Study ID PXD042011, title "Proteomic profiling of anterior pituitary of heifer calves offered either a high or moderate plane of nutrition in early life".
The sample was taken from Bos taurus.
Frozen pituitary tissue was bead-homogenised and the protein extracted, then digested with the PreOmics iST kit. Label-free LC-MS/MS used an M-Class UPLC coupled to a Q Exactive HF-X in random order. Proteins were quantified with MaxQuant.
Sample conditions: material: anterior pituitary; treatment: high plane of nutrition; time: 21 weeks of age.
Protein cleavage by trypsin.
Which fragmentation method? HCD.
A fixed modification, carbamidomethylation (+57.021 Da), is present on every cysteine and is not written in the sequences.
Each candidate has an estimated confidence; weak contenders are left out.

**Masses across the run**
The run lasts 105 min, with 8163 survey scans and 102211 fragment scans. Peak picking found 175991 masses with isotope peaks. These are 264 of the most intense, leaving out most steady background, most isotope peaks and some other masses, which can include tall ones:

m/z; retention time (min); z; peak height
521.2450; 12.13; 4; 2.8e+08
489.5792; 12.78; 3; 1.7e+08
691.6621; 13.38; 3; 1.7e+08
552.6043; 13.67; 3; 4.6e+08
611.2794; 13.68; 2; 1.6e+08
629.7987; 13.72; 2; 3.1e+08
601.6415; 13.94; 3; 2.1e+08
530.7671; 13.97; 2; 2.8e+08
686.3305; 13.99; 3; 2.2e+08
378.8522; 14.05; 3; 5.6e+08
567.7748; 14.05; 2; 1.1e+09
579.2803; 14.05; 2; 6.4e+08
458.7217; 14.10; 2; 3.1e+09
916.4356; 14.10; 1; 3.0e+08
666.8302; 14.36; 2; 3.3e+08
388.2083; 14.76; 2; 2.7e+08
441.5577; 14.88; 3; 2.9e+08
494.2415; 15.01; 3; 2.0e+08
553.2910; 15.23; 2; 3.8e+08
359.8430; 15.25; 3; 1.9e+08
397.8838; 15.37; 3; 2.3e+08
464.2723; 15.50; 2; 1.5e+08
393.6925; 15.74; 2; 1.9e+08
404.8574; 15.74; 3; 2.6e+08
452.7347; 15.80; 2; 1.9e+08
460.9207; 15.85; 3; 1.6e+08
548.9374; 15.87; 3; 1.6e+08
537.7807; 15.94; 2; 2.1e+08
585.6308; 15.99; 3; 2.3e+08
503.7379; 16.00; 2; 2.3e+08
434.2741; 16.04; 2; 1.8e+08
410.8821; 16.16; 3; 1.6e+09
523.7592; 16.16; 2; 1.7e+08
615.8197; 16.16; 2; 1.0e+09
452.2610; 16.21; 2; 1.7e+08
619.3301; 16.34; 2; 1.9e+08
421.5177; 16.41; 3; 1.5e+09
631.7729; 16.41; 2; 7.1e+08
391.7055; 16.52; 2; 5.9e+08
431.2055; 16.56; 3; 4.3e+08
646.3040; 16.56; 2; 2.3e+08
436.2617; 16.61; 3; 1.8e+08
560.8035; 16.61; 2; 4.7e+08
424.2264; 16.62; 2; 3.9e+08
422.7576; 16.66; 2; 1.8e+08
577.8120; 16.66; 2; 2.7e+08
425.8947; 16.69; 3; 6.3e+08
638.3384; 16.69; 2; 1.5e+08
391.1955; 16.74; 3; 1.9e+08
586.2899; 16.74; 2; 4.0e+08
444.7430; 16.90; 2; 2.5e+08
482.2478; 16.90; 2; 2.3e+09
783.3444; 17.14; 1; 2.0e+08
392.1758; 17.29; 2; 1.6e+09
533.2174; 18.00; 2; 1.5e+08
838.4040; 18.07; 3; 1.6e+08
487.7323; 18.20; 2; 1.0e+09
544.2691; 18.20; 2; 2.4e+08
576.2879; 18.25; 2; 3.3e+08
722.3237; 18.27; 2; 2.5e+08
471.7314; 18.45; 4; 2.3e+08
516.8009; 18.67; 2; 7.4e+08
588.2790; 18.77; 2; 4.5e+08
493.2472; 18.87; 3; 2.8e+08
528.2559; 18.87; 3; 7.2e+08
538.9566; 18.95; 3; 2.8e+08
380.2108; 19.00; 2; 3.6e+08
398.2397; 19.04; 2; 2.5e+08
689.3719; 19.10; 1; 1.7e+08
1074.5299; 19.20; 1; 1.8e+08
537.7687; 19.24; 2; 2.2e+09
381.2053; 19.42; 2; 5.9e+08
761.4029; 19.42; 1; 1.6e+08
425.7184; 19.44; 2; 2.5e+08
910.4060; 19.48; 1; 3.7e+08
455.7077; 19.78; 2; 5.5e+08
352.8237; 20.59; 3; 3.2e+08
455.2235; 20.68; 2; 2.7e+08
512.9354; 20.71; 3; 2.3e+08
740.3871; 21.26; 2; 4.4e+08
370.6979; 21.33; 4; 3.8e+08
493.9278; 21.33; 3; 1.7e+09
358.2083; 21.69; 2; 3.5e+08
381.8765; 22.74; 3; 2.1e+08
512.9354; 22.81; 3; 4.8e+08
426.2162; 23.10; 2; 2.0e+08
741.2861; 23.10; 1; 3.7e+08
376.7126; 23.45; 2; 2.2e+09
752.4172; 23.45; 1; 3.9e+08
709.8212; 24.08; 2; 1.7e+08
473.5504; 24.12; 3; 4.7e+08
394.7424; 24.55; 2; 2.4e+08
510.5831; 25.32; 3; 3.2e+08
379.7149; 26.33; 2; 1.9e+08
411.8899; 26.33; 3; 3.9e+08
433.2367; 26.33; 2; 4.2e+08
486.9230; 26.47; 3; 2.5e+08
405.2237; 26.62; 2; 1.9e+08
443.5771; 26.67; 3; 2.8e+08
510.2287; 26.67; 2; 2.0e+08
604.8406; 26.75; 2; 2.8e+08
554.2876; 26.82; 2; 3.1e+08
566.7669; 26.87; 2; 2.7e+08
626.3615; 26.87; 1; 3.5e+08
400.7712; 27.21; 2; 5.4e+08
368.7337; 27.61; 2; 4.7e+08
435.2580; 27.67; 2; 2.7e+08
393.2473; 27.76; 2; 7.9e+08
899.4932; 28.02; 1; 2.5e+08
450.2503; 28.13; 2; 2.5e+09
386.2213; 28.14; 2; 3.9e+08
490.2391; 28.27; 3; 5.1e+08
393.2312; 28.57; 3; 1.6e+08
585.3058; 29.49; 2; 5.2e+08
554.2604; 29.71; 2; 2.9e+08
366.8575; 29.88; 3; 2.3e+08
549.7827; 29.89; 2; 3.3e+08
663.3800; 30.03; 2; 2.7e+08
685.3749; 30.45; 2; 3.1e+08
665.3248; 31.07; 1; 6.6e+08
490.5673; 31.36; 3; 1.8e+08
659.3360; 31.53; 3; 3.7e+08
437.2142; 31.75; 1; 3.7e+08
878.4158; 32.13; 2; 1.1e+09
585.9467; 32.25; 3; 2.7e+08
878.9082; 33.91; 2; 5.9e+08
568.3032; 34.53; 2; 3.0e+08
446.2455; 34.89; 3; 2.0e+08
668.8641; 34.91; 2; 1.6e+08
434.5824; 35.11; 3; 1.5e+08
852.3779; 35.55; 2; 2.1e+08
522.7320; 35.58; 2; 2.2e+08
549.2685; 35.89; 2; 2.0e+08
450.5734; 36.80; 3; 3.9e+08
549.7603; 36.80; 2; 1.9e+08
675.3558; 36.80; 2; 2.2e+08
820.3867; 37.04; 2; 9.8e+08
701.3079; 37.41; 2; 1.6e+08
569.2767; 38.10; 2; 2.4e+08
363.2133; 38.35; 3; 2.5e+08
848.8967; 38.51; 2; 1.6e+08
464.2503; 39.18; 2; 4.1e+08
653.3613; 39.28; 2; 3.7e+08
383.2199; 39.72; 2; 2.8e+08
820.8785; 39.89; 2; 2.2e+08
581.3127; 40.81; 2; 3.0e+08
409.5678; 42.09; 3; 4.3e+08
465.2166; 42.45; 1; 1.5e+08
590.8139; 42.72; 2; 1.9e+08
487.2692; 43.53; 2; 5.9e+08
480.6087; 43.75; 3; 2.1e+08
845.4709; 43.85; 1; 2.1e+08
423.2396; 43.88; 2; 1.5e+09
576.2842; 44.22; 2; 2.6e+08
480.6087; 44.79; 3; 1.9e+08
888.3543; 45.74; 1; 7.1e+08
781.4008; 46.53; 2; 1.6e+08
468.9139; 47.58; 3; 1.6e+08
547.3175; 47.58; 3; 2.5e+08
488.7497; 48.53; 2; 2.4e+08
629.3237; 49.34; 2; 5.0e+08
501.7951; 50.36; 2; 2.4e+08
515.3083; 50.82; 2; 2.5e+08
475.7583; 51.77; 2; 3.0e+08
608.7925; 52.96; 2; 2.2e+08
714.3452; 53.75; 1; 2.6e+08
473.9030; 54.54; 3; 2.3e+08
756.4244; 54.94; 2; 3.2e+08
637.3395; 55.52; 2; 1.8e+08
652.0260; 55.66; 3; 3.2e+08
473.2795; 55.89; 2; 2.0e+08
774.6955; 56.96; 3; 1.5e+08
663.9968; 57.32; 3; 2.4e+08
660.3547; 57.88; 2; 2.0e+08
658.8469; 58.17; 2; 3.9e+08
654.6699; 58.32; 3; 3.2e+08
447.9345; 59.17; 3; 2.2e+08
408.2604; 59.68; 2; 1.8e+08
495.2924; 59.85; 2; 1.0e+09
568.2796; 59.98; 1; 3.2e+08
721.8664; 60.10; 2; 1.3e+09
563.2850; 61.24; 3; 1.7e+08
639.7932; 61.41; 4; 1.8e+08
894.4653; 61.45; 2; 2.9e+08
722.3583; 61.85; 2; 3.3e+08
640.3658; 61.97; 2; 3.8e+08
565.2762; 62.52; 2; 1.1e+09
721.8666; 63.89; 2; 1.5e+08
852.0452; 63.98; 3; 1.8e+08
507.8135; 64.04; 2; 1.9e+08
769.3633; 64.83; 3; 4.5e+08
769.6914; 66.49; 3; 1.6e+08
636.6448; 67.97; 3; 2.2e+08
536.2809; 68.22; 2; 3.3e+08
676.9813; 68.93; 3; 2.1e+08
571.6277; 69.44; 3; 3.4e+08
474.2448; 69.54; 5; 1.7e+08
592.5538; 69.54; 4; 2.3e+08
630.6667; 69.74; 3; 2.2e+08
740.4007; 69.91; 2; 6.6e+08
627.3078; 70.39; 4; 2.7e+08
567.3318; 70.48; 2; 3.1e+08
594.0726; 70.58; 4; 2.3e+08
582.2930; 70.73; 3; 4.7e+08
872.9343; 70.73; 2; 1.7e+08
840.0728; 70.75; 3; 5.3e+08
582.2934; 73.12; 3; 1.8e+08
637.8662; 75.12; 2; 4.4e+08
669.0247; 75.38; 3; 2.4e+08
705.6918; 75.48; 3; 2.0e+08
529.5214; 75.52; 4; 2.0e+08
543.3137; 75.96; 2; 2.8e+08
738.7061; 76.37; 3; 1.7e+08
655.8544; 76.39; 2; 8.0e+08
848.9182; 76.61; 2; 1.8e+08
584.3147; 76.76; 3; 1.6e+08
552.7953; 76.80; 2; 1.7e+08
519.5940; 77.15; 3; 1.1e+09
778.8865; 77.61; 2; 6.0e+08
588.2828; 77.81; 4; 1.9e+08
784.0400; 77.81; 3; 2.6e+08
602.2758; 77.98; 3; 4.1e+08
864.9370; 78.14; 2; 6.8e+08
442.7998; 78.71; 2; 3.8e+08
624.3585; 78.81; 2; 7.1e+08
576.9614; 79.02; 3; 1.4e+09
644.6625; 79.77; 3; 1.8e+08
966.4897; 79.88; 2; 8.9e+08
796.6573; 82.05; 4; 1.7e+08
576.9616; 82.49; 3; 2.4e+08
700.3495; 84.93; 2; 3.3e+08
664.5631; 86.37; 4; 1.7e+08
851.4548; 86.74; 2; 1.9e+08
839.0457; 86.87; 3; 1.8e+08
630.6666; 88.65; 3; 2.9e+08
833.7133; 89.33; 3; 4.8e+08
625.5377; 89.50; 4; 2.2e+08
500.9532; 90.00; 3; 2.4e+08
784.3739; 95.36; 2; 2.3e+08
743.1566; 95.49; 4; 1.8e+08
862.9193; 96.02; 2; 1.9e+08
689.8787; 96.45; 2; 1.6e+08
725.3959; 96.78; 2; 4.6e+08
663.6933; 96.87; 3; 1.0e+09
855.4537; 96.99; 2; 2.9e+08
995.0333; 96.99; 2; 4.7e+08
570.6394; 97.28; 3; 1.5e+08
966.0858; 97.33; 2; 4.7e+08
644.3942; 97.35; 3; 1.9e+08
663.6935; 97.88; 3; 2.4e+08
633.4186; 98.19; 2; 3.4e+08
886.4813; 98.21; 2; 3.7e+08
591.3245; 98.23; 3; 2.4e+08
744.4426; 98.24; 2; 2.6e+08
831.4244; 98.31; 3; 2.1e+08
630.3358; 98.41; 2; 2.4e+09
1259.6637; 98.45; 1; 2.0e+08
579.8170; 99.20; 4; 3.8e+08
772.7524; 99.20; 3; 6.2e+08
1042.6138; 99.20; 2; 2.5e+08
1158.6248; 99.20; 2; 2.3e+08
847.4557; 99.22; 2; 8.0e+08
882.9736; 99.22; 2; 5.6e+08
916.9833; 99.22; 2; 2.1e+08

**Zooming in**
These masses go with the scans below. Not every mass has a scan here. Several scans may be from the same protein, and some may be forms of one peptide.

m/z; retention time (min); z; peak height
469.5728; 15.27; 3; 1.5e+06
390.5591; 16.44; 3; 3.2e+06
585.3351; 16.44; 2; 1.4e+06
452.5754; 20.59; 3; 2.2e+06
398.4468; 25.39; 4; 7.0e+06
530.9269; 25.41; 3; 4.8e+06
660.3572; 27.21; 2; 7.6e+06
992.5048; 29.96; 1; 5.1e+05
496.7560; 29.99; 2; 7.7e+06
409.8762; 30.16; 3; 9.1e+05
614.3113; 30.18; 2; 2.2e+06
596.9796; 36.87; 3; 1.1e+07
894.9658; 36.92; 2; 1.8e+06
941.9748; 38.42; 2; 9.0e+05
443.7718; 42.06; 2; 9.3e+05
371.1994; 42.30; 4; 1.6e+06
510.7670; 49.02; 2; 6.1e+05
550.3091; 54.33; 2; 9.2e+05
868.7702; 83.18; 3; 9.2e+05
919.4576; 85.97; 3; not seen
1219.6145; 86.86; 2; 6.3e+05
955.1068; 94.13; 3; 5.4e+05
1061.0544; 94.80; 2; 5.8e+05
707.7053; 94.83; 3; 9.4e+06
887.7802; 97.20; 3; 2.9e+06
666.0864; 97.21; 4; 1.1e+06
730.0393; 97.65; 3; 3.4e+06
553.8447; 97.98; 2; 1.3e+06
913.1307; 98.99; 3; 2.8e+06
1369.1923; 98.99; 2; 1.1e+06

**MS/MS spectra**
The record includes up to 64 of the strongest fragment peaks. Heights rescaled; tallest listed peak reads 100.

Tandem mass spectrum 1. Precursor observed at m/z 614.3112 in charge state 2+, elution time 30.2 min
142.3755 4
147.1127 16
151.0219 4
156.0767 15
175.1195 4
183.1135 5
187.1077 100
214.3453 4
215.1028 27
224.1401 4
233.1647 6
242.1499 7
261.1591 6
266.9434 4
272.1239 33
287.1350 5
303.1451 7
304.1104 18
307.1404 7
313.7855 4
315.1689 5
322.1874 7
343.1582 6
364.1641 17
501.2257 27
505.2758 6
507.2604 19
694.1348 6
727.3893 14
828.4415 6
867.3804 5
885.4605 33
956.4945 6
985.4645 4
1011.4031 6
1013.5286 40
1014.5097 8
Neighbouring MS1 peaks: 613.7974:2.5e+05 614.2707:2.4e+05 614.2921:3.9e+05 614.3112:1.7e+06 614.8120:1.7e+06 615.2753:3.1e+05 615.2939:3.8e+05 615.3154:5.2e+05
Matched peaks: 187.11 [a2], 1013.53 [y10], 885.46 [y8], 272.12 [b3], 501.23 [b6], 215.10 [b2], 507.26 [y10^2+], 364.16 [y3], 147.11 [y1], 727.39 [b8], 307.14 [y2], 343.16 [b4], 956.49 [y9], 828.44 [y7], 287.14 [int GAGT]
Likeliest peptide: DVGAGTLLHGCK (0.99)
Source protein: Cytosolic non-specific dipeptidase (CNDP2, Q3ZC84)

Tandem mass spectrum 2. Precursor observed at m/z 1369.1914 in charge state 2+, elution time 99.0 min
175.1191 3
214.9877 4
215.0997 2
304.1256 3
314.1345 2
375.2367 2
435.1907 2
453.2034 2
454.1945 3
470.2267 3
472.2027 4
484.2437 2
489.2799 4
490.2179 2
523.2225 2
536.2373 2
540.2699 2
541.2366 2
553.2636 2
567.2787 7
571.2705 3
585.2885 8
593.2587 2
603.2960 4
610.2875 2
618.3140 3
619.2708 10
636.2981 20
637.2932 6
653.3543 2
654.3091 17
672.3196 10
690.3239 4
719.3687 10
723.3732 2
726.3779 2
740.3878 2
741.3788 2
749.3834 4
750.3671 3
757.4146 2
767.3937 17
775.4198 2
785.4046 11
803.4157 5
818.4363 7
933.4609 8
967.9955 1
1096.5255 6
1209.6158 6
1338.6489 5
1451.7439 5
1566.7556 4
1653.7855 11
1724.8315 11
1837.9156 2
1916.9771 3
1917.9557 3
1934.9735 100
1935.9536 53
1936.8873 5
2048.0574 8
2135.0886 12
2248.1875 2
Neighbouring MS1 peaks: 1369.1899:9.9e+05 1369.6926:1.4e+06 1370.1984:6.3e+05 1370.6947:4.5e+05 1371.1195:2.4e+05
Matched peaks: 1934.97 [y17], 2135.09 [y19], 1653.79 [y14], 785.40 [b8-H2O], 1724.83 [y15], 719.37 [y6], 672.32 [b7-H2O], 2048.06 [y18], 933.46 [y8], 585.29 [b6-H2O], 818.44 [y7], 1096.53 [y9], 1209.62 [y10], 1451.74 [y12], 803.42 [b8], 1338.65 [y11], 489.28 [y4], 472.20 [b5-H2O], 690.32 [b7], 603.30 [b6], 1566.76 [y13], 618.31 [y5], 1916.98 [y17-H2O], 1917.96 [y17-NH3], 175.12 [y1], 1837.92 [y16], 484.24 [int PIASD], 375.24 [y3], 2248.19 [y20], 490.22 [b5], 726.38 [y12^2+], 775.42 [a8], 968.00 [y17^2+]
Likeliest peptide: GTETTLSLPIASDLELYDVTENSLR (0.99)
Source protein: Collagen alpha-1(XIV) chain (COL14A1, E1BA17)

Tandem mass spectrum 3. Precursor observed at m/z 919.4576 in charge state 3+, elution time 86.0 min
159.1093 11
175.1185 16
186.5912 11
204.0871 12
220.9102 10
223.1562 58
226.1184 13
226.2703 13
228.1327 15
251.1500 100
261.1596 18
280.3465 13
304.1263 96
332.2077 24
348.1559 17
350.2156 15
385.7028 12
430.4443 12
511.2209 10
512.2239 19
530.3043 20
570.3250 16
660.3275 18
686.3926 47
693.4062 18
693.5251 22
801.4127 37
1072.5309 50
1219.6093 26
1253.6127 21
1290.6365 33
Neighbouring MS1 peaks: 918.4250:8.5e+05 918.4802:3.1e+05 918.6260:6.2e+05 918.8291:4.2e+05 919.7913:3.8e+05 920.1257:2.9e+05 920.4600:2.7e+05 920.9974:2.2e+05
Matched peaks: 251.15 [b2], 223.16 [a2], 1072.53 [y11], 686.39 [y7], 801.41 [y8], 1290.64 [y13], 1219.61 [y12], 332.21 [b3-H2O], 1253.61 [y24^2+], 530.30 [y5], 261.16 [int LF], 660.33 [b12^2+], 175.12 [y1], 228.13 [int NL], 350.22 [b3]
Likeliest peptide: HLVGGERDPMNLFAFGDVDGVGINAR (0.90)
Source protein: NHL repeat-containing protein 2 (NHLRC2, A4IF69)

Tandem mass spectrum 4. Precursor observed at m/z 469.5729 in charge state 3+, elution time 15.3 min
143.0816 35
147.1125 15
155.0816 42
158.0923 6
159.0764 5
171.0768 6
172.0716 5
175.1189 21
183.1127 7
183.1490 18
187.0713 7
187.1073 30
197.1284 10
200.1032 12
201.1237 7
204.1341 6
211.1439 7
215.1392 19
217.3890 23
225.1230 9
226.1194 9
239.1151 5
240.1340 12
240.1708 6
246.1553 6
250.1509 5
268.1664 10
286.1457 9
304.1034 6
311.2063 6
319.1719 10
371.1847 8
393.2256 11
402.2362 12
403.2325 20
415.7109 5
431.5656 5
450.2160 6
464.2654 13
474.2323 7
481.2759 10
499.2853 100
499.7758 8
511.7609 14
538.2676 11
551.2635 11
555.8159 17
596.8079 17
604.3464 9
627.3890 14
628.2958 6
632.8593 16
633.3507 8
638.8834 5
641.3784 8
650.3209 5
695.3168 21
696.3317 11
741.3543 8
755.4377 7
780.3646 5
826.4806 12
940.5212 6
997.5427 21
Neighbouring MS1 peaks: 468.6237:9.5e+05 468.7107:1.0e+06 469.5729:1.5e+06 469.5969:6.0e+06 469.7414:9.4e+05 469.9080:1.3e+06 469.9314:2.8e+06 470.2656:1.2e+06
Matched peaks: 187.11 [a2], 175.12 [y1], 596.81 [y10^2+], 464.27 [y4], 393.23 [y3], 158.09 [y1-NH3], 246.16 [y2], 650.32 [y6], 250.15 [b4^2+]
Likeliest peptide: DVKREEGEAFAR (0.90)
Source protein: RAB2B, member RAS oncogene family (RAB2B, E1BC58)
Probable second peptide in the scan: AAGPIGNAQKPPTGK/3 at m/z 469.60, with 143.08 [b2], 147.11 [y1], 200.10 [b3], 204.13 [y2], 402.24 [y4], 499.29 [y5], 755.44 [y7], 826.48 [y8], 940.52 [y9], 997.54 [y10]

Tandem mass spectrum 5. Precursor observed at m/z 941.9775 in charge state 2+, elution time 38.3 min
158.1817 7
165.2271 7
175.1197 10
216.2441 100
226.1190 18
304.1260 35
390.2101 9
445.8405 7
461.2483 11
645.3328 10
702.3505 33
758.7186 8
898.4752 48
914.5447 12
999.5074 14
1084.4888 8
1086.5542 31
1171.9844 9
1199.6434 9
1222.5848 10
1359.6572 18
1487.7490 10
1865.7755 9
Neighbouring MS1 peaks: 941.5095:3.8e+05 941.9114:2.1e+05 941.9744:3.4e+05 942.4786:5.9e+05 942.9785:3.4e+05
Matched peaks: 898.48 [y9], 702.35 [y7], 1086.55 [y11], 1359.66 [y13], 226.12 [int PQ], 999.51 [y10], 461.25 [y4], 175.12 [y1], 645.33 [y6], 1487.75 [y14], 1199.64 [y12], 390.21 [y3]
Likeliest peptide: IGPQQCISTPVGPSASQR (0.99)
Source protein: RAB2B, member RAS oncogene family (RAB2B, E1BC58)

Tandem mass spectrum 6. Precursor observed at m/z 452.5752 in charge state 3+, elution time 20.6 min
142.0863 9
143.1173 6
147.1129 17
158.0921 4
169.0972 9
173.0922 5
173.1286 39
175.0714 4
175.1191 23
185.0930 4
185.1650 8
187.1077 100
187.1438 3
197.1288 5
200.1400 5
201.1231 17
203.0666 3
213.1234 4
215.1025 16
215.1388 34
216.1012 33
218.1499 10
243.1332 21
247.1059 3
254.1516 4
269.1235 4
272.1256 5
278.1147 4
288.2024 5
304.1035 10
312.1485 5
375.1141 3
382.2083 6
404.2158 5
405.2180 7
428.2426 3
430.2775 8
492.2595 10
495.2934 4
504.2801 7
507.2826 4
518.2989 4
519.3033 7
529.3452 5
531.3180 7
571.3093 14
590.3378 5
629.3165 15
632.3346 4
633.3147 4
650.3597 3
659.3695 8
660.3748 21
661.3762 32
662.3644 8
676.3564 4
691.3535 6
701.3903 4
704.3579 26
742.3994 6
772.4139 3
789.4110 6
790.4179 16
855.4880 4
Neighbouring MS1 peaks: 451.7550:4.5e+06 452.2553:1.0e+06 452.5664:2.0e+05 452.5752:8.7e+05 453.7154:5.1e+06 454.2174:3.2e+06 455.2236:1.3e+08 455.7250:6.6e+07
Relative to scan 1, the neutral mass is about 128.10 Da heavier. Shared peaks include that scan's b2, b3 and y1. Moved by the same mass, divided by the ion's charge: that scan's y3 to 492.26 (y4 here), y10^2+ to 571.31 (y11^2+ here).
Matched peaks: 187.11 [a2], 147.11 [y1], 215.10 [b2], 629.32 [y5], 571.31 [y11^2+], 492.26 [y4], 742.40 [y6], 272.13 [b3], 507.28 [y9^2+], 855.49 [y7], 428.24 [y7^2+]
Likeliest peptide: DVGAGTLLHGCKK (0.99)
Source protein: Cytosolic non-specific dipeptidase (CNDP2, Q3ZC84)
Probable second peptide in the scan: DSGDVAALR/2 at m/z 452.23, with 175.12 [y1], 203.07 [b2], 288.20 [y2], 375.11 [b4], 430.28 [y4], 529.35 [y5], 701.39 [y7]

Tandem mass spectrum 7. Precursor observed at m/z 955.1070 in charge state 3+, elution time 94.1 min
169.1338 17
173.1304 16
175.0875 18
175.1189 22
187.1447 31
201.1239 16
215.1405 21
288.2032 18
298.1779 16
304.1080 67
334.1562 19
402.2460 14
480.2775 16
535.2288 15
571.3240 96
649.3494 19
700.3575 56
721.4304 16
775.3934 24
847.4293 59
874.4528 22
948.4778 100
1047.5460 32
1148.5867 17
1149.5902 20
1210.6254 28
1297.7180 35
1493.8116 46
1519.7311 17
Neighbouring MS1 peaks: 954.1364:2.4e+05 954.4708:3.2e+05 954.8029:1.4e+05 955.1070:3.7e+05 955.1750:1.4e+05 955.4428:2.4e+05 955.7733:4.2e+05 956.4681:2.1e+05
Matched peaks: 948.48 [y8], 571.32 [y5], 847.43 [y7], 700.36 [y6], 1047.55 [y9], 187.14 [a2], 175.12 [y1], 215.14 [b2], 1149.59 [y10 M+1], 288.20 [y2], 1148.59 [y10], 298.18 [b3-H2O], 173.13 [int TV-CO], 201.12 [int TV]
Likeliest peptide: TLTYFNYDYSGDFQTVTFEGPEIR (0.90)
Source protein: Collagen alpha-1(XIV) chain (COL14A1, E1BA17)

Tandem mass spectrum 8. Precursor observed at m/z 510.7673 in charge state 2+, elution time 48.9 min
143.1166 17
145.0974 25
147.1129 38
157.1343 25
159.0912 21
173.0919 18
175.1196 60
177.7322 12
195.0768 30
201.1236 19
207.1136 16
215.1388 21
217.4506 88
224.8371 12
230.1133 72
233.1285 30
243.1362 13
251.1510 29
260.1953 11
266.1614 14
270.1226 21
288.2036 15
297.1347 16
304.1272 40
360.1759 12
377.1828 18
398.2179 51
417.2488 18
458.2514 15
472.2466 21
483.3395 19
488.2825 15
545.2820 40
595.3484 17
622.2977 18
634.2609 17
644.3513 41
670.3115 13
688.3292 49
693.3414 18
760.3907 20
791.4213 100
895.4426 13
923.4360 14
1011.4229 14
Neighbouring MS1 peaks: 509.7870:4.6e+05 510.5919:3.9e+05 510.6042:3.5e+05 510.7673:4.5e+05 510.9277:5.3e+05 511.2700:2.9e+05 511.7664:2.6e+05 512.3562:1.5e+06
Matched peaks: 791.42 [y6], 230.11 [b2], 175.12 [y1], 644.35 [y5], 545.28 [y4], 159.09 [imm W], 377.18 [b3], 458.25 [y3]
Likeliest peptide: TQFVSPWR (0.99)
Source protein: AP-3 complex subunit beta-1 (AP3B1, Q32PG1)

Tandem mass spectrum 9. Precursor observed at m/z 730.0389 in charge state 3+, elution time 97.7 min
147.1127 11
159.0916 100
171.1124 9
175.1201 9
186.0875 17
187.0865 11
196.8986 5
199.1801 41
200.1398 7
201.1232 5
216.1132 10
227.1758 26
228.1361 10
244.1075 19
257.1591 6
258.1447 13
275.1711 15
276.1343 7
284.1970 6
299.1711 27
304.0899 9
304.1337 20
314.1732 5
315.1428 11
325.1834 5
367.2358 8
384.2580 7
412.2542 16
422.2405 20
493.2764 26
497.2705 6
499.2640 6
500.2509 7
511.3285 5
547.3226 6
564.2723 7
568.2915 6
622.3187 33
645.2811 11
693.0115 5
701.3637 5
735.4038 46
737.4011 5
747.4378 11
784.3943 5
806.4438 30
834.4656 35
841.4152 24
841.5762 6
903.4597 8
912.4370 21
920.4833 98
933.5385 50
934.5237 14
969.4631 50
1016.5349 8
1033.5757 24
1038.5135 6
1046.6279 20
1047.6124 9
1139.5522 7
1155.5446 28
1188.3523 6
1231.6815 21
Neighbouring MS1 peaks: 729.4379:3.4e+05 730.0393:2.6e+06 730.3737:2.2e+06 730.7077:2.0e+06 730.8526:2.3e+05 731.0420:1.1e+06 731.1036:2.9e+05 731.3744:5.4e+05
Matched peaks: 159.09 [imm W], 920.48 [y8], 969.46 [b11], 735.40 [y6], 622.32 [y5], 806.44 [y7], 1155.54 [b12], 299.17 [int INA], 493.28 [y4], 1033.58 [y9], 912.44 [b10], 422.24 [y3], 244.11 [int GW], 186.09 [int NA], 275.17 [y2], 258.14 [y2-NH3], 147.11 [y1], 315.14 [int AGW], 645.28 [b7], 216.11 [int GW-CO], 228.14 [int IN], 171.11 [int VA], 903.46 [y8-NH3], 1016.53 [y9-NH3], 200.14 [int IN-CO], 276.13 [int FQ], 257.16 [y2-H2O], 314.17 [int ALE]
Likeliest peptide: GATDDKGPVAGWINALEAFQK (0.99)
Source protein: Cytosolic non-specific dipeptidase (CNDP2, Q3ZC84)
Probable second peptide in the scan: LIGQIVSSITASLR/2 at m/z 729.44, with 175.12 [y1], 227.18 [b2], 284.20 [b3], 412.25 [b4], 547.32 [y5], 747.44 [y7], 834.47 [y8], 933.54 [y9]

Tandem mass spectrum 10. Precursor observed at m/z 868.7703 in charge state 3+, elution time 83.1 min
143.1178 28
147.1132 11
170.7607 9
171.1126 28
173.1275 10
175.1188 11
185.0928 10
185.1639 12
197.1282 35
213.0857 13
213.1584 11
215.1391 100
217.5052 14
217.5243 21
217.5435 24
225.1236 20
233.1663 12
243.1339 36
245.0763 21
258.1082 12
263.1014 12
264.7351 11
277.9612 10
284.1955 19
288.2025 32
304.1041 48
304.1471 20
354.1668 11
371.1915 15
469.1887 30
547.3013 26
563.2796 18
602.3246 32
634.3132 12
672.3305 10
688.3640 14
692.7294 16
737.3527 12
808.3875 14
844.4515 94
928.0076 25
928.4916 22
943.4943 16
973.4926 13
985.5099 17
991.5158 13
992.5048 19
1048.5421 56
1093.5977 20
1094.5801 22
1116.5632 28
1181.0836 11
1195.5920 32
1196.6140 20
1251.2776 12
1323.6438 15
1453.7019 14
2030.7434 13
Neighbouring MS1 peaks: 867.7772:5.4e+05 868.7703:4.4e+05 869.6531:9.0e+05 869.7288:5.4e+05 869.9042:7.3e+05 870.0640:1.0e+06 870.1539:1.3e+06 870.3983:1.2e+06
Matched peaks: 215.14 [a2], 243.13 [b2], 602.32 [y6], 469.19 [b4-H2O], 1116.56 [y21^2+], 928.01 [y18^2+], 225.12 [b2-H2O], 985.51 [y19^2+], 371.19 [int GLEA], 973.49 [y10], 1181.08 [y22^2+], 175.12 [y1], 354.17 [b3-H2O]
Likeliest peptide: EIEDFDGLEALRLEGNTVGVEAAR with an M+1 precursor (0.90)
Source protein: Ran GTPase-activating protein 1 (RANGAP1, A0A3Q1NF03)

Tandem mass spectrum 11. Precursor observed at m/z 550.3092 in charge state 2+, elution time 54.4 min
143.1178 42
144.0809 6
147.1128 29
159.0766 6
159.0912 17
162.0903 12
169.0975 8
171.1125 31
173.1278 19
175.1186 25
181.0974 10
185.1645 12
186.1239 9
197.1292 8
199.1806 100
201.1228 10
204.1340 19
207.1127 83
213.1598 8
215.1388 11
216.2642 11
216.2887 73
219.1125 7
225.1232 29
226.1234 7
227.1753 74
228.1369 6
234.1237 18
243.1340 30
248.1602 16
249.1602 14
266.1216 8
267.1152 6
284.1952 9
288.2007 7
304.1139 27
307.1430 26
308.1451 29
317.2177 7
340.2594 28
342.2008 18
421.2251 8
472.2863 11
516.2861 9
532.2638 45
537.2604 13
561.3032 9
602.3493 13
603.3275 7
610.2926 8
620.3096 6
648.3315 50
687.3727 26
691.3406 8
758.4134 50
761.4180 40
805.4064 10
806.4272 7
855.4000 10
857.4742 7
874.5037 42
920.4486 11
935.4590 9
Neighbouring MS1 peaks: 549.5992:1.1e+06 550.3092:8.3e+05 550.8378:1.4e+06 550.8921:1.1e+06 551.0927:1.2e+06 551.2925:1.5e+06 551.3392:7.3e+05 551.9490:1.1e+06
Matched peaks: 758.41 [y7], 243.13 [b2], 225.12 [b2-H2O], 687.37 [y6], 175.12 [y1], 342.20 [b3], 215.14 [a2], 472.29 [y4], 857.47 [y8], 288.20 [y2]
Likeliest peptide: [Acetyl]-SLVASQSPLR (0.99)
Source protein: Sterol carrier protein 2 (SCP2, P07857)

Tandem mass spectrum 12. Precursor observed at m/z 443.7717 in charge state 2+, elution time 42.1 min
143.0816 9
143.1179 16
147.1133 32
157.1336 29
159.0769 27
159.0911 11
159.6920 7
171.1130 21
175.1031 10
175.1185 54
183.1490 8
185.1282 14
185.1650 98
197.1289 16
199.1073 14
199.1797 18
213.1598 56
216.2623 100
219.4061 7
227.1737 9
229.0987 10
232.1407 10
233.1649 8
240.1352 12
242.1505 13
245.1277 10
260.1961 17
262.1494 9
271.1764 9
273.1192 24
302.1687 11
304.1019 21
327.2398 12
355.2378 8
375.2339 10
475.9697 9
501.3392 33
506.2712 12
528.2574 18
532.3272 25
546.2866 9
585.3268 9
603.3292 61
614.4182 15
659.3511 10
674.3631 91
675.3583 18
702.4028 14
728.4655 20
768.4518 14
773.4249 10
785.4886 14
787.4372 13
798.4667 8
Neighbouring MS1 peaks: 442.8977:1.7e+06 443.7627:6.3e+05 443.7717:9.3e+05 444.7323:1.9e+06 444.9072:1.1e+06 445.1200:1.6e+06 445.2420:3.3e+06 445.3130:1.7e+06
Matched peaks: 501.34 [y5], 147.11 [y1], 159.08 [b2], 273.12 [b3], 728.47 [y7], 260.20 [y2], 614.42 [y6], 785.49 [y8], 768.45 [y8-NH3], 245.13 [a3]
Likeliest peptide: TGNLGALIK (0.99)
Source protein: Dymeclin (DYM, A0AAA9SU98)

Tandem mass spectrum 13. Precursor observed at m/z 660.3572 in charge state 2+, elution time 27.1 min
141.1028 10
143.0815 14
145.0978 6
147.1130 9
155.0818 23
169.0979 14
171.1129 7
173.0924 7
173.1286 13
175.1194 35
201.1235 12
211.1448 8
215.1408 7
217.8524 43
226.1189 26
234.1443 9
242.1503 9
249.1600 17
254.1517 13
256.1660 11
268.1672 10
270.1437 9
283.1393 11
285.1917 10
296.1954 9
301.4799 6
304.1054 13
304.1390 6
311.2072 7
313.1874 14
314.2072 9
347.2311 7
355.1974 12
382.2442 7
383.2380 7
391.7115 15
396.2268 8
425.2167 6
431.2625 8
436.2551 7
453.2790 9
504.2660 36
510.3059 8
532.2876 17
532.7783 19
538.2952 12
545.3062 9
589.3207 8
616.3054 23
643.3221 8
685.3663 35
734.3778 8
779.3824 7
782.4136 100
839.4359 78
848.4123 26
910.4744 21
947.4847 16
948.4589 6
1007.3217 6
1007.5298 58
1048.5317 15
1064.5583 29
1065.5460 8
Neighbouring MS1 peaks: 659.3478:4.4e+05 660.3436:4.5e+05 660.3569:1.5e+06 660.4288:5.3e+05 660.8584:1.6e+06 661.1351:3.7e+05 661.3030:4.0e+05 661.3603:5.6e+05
Matched peaks: 782.41 [y8], 839.44 [y9], 1007.53 [y11], 504.27 [y11^2+], 175.12 [y1], 685.37 [y7], 1064.56 [y12], 226.12 [int GPA], 155.08 [int GP], 910.47 [y10], 532.78 [y12^2+], 391.71 [y8^2+], 169.10 [int PA], 313.19 [b4], 143.08 [b2], 538.30 [b7], 283.14 [int GPAG], 256.17 [b3], 268.17 [int LGP], 285.19 [a4], 141.10 [int PA-CO], 242.15 [int ALG], 589.32 [y13^2+], 510.31 [a7], 171.11 [int LG]
Likeliest peptide: AALGPAGPP[Oxidation]GGP[Oxidation]GLR (0.70); alternatively another sequence or form (0.30)
Source protein: Collagen alpha-1(XIV) chain (COL14A1, E1BA17), if the peptide is right

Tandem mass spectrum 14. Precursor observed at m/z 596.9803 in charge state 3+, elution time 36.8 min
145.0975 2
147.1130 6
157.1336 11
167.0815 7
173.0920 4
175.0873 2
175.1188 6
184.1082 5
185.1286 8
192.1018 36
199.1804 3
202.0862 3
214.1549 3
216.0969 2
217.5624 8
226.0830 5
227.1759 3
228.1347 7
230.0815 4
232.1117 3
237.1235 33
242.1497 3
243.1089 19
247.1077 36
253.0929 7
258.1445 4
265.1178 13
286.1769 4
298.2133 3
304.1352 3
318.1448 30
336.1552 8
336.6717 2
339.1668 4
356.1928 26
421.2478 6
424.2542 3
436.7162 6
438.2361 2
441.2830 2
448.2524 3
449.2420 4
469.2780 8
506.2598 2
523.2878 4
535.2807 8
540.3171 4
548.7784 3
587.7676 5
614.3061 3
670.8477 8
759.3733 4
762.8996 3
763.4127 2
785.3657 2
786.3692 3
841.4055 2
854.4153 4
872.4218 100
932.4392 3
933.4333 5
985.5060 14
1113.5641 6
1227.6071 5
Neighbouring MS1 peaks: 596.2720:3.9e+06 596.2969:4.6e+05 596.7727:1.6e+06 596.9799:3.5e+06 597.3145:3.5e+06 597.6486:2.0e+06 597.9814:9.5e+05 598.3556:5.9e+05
Matched peaks: 872.42 [y8], 247.11 [b2-H2O], 237.12 [a2], 318.14 [b3-H2O], 356.19 [int LNQ], 243.11 [int NQ], 985.51 [y9], 265.12 [b2], 157.13 [int AI-CO], 670.85 [y12^2+], 336.16 [b3], 535.28 [y5], 185.13 [int AI], 469.28 [int ILNQ], 228.13 [int LN], 436.72 [y8^2+], 175.12 [y1], 1113.56 [y10], 1227.61 [y11], 286.18 [int TAI], 173.09 [int TA], 854.42 [y8-H2O], 449.24 [b4], 759.37 [y7], 214.15 [int QI-CO], 199.18 [int IL-CO], 227.18 [int IL], 298.21 [int AIL], 614.31 [y11^2+], 448.25 [y4], 242.15 [int QI], 145.10 [int TA-CO], 336.67 [y6^2+]
Likeliest peptide: YTAILNQIP[Oxidation]SHSSSVR (0.90)
Source protein: Collagen alpha-1(XIV) chain (COL14A1, E1BA17)

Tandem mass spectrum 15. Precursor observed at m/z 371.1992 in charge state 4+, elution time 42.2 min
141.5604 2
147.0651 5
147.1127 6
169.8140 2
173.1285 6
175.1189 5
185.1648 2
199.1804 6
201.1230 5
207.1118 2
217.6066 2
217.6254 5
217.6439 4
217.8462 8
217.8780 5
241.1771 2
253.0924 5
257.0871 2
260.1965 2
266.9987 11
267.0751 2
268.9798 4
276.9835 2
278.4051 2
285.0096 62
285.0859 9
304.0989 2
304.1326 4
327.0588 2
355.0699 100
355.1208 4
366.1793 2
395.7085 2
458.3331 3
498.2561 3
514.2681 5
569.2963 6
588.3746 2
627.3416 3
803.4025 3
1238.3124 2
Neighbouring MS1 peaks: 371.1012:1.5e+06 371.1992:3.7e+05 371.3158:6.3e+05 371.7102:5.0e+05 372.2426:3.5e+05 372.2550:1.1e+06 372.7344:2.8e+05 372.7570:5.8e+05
Matched peaks: 173.13 [a2], 569.30 [y4], 175.12 [y1], 201.12 [b2], 803.40 [y6], 498.26 [y3]
Likeliest peptide: LSLHDIPHAHWR (0.90)
Source protein: Netrin receptor UNC5 (UNC5B, A0AAA9T6D8)

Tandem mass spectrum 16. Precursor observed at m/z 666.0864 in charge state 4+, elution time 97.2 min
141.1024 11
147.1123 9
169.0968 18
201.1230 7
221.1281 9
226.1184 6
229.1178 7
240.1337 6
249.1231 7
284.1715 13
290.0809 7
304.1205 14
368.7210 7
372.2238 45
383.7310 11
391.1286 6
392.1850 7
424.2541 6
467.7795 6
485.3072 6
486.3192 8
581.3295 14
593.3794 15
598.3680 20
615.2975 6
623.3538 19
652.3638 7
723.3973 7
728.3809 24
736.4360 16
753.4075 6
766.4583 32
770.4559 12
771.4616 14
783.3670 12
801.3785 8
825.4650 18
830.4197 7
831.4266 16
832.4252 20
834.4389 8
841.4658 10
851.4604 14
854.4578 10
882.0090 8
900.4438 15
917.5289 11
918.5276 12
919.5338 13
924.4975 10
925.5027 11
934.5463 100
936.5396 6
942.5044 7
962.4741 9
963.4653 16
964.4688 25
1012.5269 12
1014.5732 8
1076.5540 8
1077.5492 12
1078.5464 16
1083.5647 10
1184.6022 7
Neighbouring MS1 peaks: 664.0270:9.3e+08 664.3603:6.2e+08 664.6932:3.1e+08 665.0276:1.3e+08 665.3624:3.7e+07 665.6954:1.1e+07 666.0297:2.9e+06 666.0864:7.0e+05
Matched peaks: 728.38 [b6], 593.38 [y5], 284.17 [y2], 1012.53 [y9], 925.50 [y8], 1083.56 [y10], 841.47 [b7], 854.46 [y7], 924.50 [b8-H2O], 147.11 [y1], 1184.60 [y11], 942.50 [b8], 753.41 [y6], 615.30 [b5]
Likeliest peptide: KIEDELITFVCETASATCPLVHK (0.99)
Source protein: Collagen alpha-1(XIV) chain (COL14A1, E1BA17)
Probable second peptide in the scan: LDPAALAAQLVPAPAPAAALR/3 at m/z 666.39, with 229.12 [b2], 581.33 [b6], 598.37 [y6], 652.36 [b7], 766.46 [y8], 851.46 [b9], 934.55 [y10]

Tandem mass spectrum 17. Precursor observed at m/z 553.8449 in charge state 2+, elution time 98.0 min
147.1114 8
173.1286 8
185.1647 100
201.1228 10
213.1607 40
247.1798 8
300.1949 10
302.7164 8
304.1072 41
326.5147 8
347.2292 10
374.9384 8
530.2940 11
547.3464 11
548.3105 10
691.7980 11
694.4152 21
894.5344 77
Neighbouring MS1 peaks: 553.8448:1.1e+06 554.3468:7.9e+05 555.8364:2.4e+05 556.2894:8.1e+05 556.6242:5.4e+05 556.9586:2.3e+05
Matched peaks: 185.16 [a2], 894.53 [y8], 213.16 [b2], 694.42 [y6], 547.35 [y5], 347.23 [y3], 201.12 [int SL], 300.19 [b3], 173.13 [int SL-CO], 147.11 [y1]
Likeliest peptide: IVSLFSLLSK (0.99)
Source protein: Dymeclin (DYM, A0AAA9SU98)

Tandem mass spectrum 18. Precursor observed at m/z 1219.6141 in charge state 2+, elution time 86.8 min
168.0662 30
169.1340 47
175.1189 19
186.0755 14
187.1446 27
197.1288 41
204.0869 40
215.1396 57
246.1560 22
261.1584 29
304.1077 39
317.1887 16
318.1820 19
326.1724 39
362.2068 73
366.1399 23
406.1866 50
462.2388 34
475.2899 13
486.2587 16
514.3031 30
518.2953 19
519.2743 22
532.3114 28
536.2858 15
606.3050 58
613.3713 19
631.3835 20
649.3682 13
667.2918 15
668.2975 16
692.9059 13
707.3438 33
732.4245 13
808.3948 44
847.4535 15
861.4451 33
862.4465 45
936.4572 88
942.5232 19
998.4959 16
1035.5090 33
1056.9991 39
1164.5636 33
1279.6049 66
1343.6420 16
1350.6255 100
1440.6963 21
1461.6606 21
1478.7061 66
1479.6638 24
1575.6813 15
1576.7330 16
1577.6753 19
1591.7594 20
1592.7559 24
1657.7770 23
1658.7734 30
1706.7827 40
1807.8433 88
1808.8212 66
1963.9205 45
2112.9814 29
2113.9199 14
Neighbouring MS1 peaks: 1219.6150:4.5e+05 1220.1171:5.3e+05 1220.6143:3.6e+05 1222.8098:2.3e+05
Matched peaks: 1350.63 [y12], 1807.84 [y16], 936.46 [y8], 362.21 [b3], 1279.60 [y11], 1478.71 [y13], 606.31 [y5], 215.14 [b2], 406.19 [y3], 1963.92 [y18], 808.39 [y7], 197.13 [b2-H2O], 1706.78 [y15], 707.34 [y6], 1035.51 [y9], 1164.56 [y10], 514.30 [b5-H2O], 261.16 [int LF], 532.31 [b5], 187.14 [a2], 1592.76 [y14 M+1], 246.16 [y2], 519.27 [y4], 1461.66 [y13-NH3], 1591.76 [y14], 631.38 [b6], 613.37 [b6-H2O], 942.52 [b9-H2O], 175.12 [y1], 318.18 [int FLG], 847.45 [b8], 732.42 [b7], 475.29 [b4]
Likeliest peptide: TLFLGVTDLQADEVQTTSLCAR (0.99)
Source protein: Collagen alpha-1(XIV) chain (COL14A1, E1BA17)

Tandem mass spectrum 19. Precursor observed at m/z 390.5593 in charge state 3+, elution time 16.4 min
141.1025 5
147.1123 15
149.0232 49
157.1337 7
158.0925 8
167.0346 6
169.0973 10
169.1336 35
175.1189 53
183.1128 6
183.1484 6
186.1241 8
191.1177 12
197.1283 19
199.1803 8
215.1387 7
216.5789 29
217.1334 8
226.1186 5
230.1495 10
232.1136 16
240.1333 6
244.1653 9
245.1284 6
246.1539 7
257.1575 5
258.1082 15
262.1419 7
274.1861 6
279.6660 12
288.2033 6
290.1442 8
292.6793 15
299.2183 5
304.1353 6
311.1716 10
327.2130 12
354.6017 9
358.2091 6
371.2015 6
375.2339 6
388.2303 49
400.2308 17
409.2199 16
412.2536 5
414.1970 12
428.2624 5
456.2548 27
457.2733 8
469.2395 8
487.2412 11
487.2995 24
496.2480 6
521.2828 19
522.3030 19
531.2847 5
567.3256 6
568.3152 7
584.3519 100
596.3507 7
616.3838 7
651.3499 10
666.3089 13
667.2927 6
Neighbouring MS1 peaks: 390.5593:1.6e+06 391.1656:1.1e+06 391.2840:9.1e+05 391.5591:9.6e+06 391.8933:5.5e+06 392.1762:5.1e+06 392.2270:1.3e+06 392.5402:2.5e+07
Matched peaks: 584.35 [y5], 175.12 [y1], 388.23 [y3], 487.30 [y4], 292.68 [y5^2+], 311.17 [int PVN], 230.15 [b2], 469.24 [b4-H2O], 158.09 [y1-NH3], 274.19 [y2], 567.33 [y5-NH3], 371.20 [y3-NH3], 358.21 [b3], 257.16 [y2-NH3]
Likeliest peptide: TKQEVPVNVR (0.99)
Source protein: Cytosolic non-specific dipeptidase (CNDP2, Q3ZC84)

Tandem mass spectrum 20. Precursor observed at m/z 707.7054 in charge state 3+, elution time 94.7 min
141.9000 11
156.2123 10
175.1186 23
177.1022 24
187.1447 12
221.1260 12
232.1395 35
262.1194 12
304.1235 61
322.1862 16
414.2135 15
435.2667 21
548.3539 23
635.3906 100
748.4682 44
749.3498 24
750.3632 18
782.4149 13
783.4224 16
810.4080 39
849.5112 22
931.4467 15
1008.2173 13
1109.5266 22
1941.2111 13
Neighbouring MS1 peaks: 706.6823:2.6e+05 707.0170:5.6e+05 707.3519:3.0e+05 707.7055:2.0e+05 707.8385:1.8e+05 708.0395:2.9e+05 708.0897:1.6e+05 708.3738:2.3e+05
Matched peaks: 635.39 [y5], 748.47 [y6], 810.41 [b7], 175.12 [y1], 548.35 [y4], 849.51 [y7], 1109.53 [b10], 435.27 [y3], 322.19 [y2], 414.21 [b3], 782.41 [a7]
Likeliest peptide: YLHPEGLPSDYTISILFR (0.99)
Source protein: Collagen alpha-1(XIV) chain (COL14A1, E1BA17)

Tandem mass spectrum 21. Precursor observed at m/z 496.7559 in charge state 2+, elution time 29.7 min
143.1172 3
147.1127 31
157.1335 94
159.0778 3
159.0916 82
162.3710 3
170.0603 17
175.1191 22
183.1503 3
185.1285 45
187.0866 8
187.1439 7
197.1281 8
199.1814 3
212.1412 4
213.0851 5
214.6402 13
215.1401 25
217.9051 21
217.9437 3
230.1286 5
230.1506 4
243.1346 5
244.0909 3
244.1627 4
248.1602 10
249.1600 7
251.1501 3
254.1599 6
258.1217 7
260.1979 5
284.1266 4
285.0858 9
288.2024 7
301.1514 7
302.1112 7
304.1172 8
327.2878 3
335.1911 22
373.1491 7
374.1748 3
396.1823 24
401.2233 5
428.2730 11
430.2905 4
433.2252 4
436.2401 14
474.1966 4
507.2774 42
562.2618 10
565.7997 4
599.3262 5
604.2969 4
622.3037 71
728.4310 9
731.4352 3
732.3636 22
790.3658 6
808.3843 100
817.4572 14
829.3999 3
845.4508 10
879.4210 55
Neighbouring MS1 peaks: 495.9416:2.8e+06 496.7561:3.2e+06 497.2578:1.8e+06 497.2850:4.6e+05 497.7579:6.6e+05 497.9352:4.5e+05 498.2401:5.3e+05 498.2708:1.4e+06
Matched peaks: 808.38 [y7], 157.13 [a2], 159.09 [imm W], 622.30 [y6], 879.42 [y8], 185.13 [b2], 507.28 [y5], 147.11 [y1], 396.18 [y7-NH3^2+], 335.19 [y3], 436.24 [y4], 248.16 [y2], 302.11 [int WD], 258.12 [int AW], 373.15 [int AWD], 790.37 [y7-H2O], 230.13 [int AW-CO], 604.30 [y6-H2O], 230.15 [y2-H2O], 474.20 [int WDAT]
Likeliest peptide: LAWDATSTK (0.99)
Source protein: Collagen alpha-1(XIV) chain (COL14A1, E1BA17)

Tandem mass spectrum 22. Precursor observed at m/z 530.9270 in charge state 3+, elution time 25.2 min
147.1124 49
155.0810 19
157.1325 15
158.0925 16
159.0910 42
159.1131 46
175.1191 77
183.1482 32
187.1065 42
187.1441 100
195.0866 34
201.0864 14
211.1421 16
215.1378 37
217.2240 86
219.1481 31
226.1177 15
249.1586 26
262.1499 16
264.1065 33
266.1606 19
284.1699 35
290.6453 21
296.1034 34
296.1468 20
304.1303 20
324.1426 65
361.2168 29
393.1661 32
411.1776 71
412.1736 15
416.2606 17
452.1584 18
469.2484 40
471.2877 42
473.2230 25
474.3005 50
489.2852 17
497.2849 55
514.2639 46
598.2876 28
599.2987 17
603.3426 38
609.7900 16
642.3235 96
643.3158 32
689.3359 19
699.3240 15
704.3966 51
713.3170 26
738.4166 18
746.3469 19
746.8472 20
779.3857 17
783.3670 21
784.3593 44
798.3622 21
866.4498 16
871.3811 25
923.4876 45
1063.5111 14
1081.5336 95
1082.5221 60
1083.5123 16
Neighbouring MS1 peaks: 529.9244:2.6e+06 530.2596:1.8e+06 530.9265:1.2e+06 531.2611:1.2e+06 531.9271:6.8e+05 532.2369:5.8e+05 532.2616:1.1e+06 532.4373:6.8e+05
Matched peaks: 1081.53 [y10], 411.18 [int SWH], 147.11 [y1], 159.11 [a2], 784.36 [y7], 187.11 [b2], 159.09 [imm W], 469.25 [y4], 284.17 [y2], 393.17 [int SWH-H2O], 598.29 [y5], 713.32 [y6], 871.38 [y8], 290.65 [y5-H2O^2+], 746.85 [y13^2+ M+1], 266.16 [y2-H2O], 746.35 [y13^2+], 609.79 [y11^2+], 1063.51 [y10-H2O]
Likeliest peptide: VSWHPLSADEGQHK (0.99)
Source protein: Collagen alpha-1(XIV) chain (COL14A1, E1BA17)

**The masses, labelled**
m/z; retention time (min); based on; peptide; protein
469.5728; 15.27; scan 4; DVKREEGEAFAR; RAB2B
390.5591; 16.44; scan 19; TKQEVPVNVR; CNDP2
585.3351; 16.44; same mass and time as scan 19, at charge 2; TKQEVPVNVR; CNDP2
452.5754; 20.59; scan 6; DVGAGTLLHGCKK; CNDP2
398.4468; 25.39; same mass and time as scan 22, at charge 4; VSWHPLSADEGQHK; COL14A1
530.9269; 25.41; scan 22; VSWHPLSADEGQHK; COL14A1
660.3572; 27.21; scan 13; AALGPAGPP[Oxidation]GGP[Oxidation]GLR (uncertain); COL14A1, if the peptide is right
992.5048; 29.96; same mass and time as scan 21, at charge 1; LAWDATSTK; COL14A1
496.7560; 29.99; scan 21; LAWDATSTK; COL14A1
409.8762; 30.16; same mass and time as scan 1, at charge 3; DVGAGTLLHGCK; CNDP2
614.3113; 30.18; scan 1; DVGAGTLLHGCK; CNDP2
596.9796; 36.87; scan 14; YTAILNQIP[Oxidation]SHSSSVR; COL14A1
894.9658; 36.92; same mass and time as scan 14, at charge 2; YTAILNQIP[Oxidation]SHSSSVR; COL14A1
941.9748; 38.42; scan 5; IGPQQCISTPVGPSASQR; RAB2B
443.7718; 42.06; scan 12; TGNLGALIK; DYM
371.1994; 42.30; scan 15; LSLHDIPHAHWR; UNC5B
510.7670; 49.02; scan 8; TQFVSPWR; AP3B1
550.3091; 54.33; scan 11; [Acetyl]-SLVASQSPLR; SCP2
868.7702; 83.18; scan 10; EIEDFDGLEALRLEGNTVGVEAAR with an M+1 precursor; RANGAP1
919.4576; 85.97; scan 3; HLVGGERDPMNLFAFGDVDGVGINAR; NHLRC2
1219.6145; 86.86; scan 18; TLFLGVTDLQADEVQTTSLCAR; COL14A1
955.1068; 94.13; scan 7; TLTYFNYDYSGDFQTVTFEGPEIR; COL14A1
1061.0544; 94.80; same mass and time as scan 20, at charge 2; YLHPEGLPSDYTISILFR; COL14A1
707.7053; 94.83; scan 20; YLHPEGLPSDYTISILFR; COL14A1
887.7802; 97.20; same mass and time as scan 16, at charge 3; KIEDELITFVCETASATCPLVHK; COL14A1
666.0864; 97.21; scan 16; KIEDELITFVCETASATCPLVHK; COL14A1
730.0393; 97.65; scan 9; GATDDKGPVAGWINALEAFQK; CNDP2
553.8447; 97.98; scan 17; IVSLFSLLSK; DYM
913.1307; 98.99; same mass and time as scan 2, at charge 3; GTETTLSLPIASDLELYDVTENSLR; COL14A1
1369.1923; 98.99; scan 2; GTETTLSLPIASDLELYDVTENSLR; COL14A1

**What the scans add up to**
- Scans 1, 6, 9 and 19: 4 peptides of Cytosolic non-specific dipeptidase (CNDP2, Q3ZC84). These scans cover residues 129-159 and 290-302 of its 475 residues.
- Scans 2, 7, 14, 16, 18, 20, 21 and 22: 8 peptides of Collagen alpha-1(XIV) chain (COL14A1, E1BA17). These scans cover residues 444-468, 561-569, 650-663, 926-947, 1209-1231, 1285-1302, 1336-1359 and 1644-1659 of its 1789 residues. Scan 13 may belong here too.
- Scans 4 and 5: 2 peptides of RAB2B, member RAS oncogene family (RAB2B, E1BC58). These scans cover residues 128-139 and 187-204 of its 216 residues.
- Scans 12 and 17: 2 peptides of Dymeclin (DYM, A0AAA9SU98). These scans cover residues 71-79 and 485-494 of its 655 residues.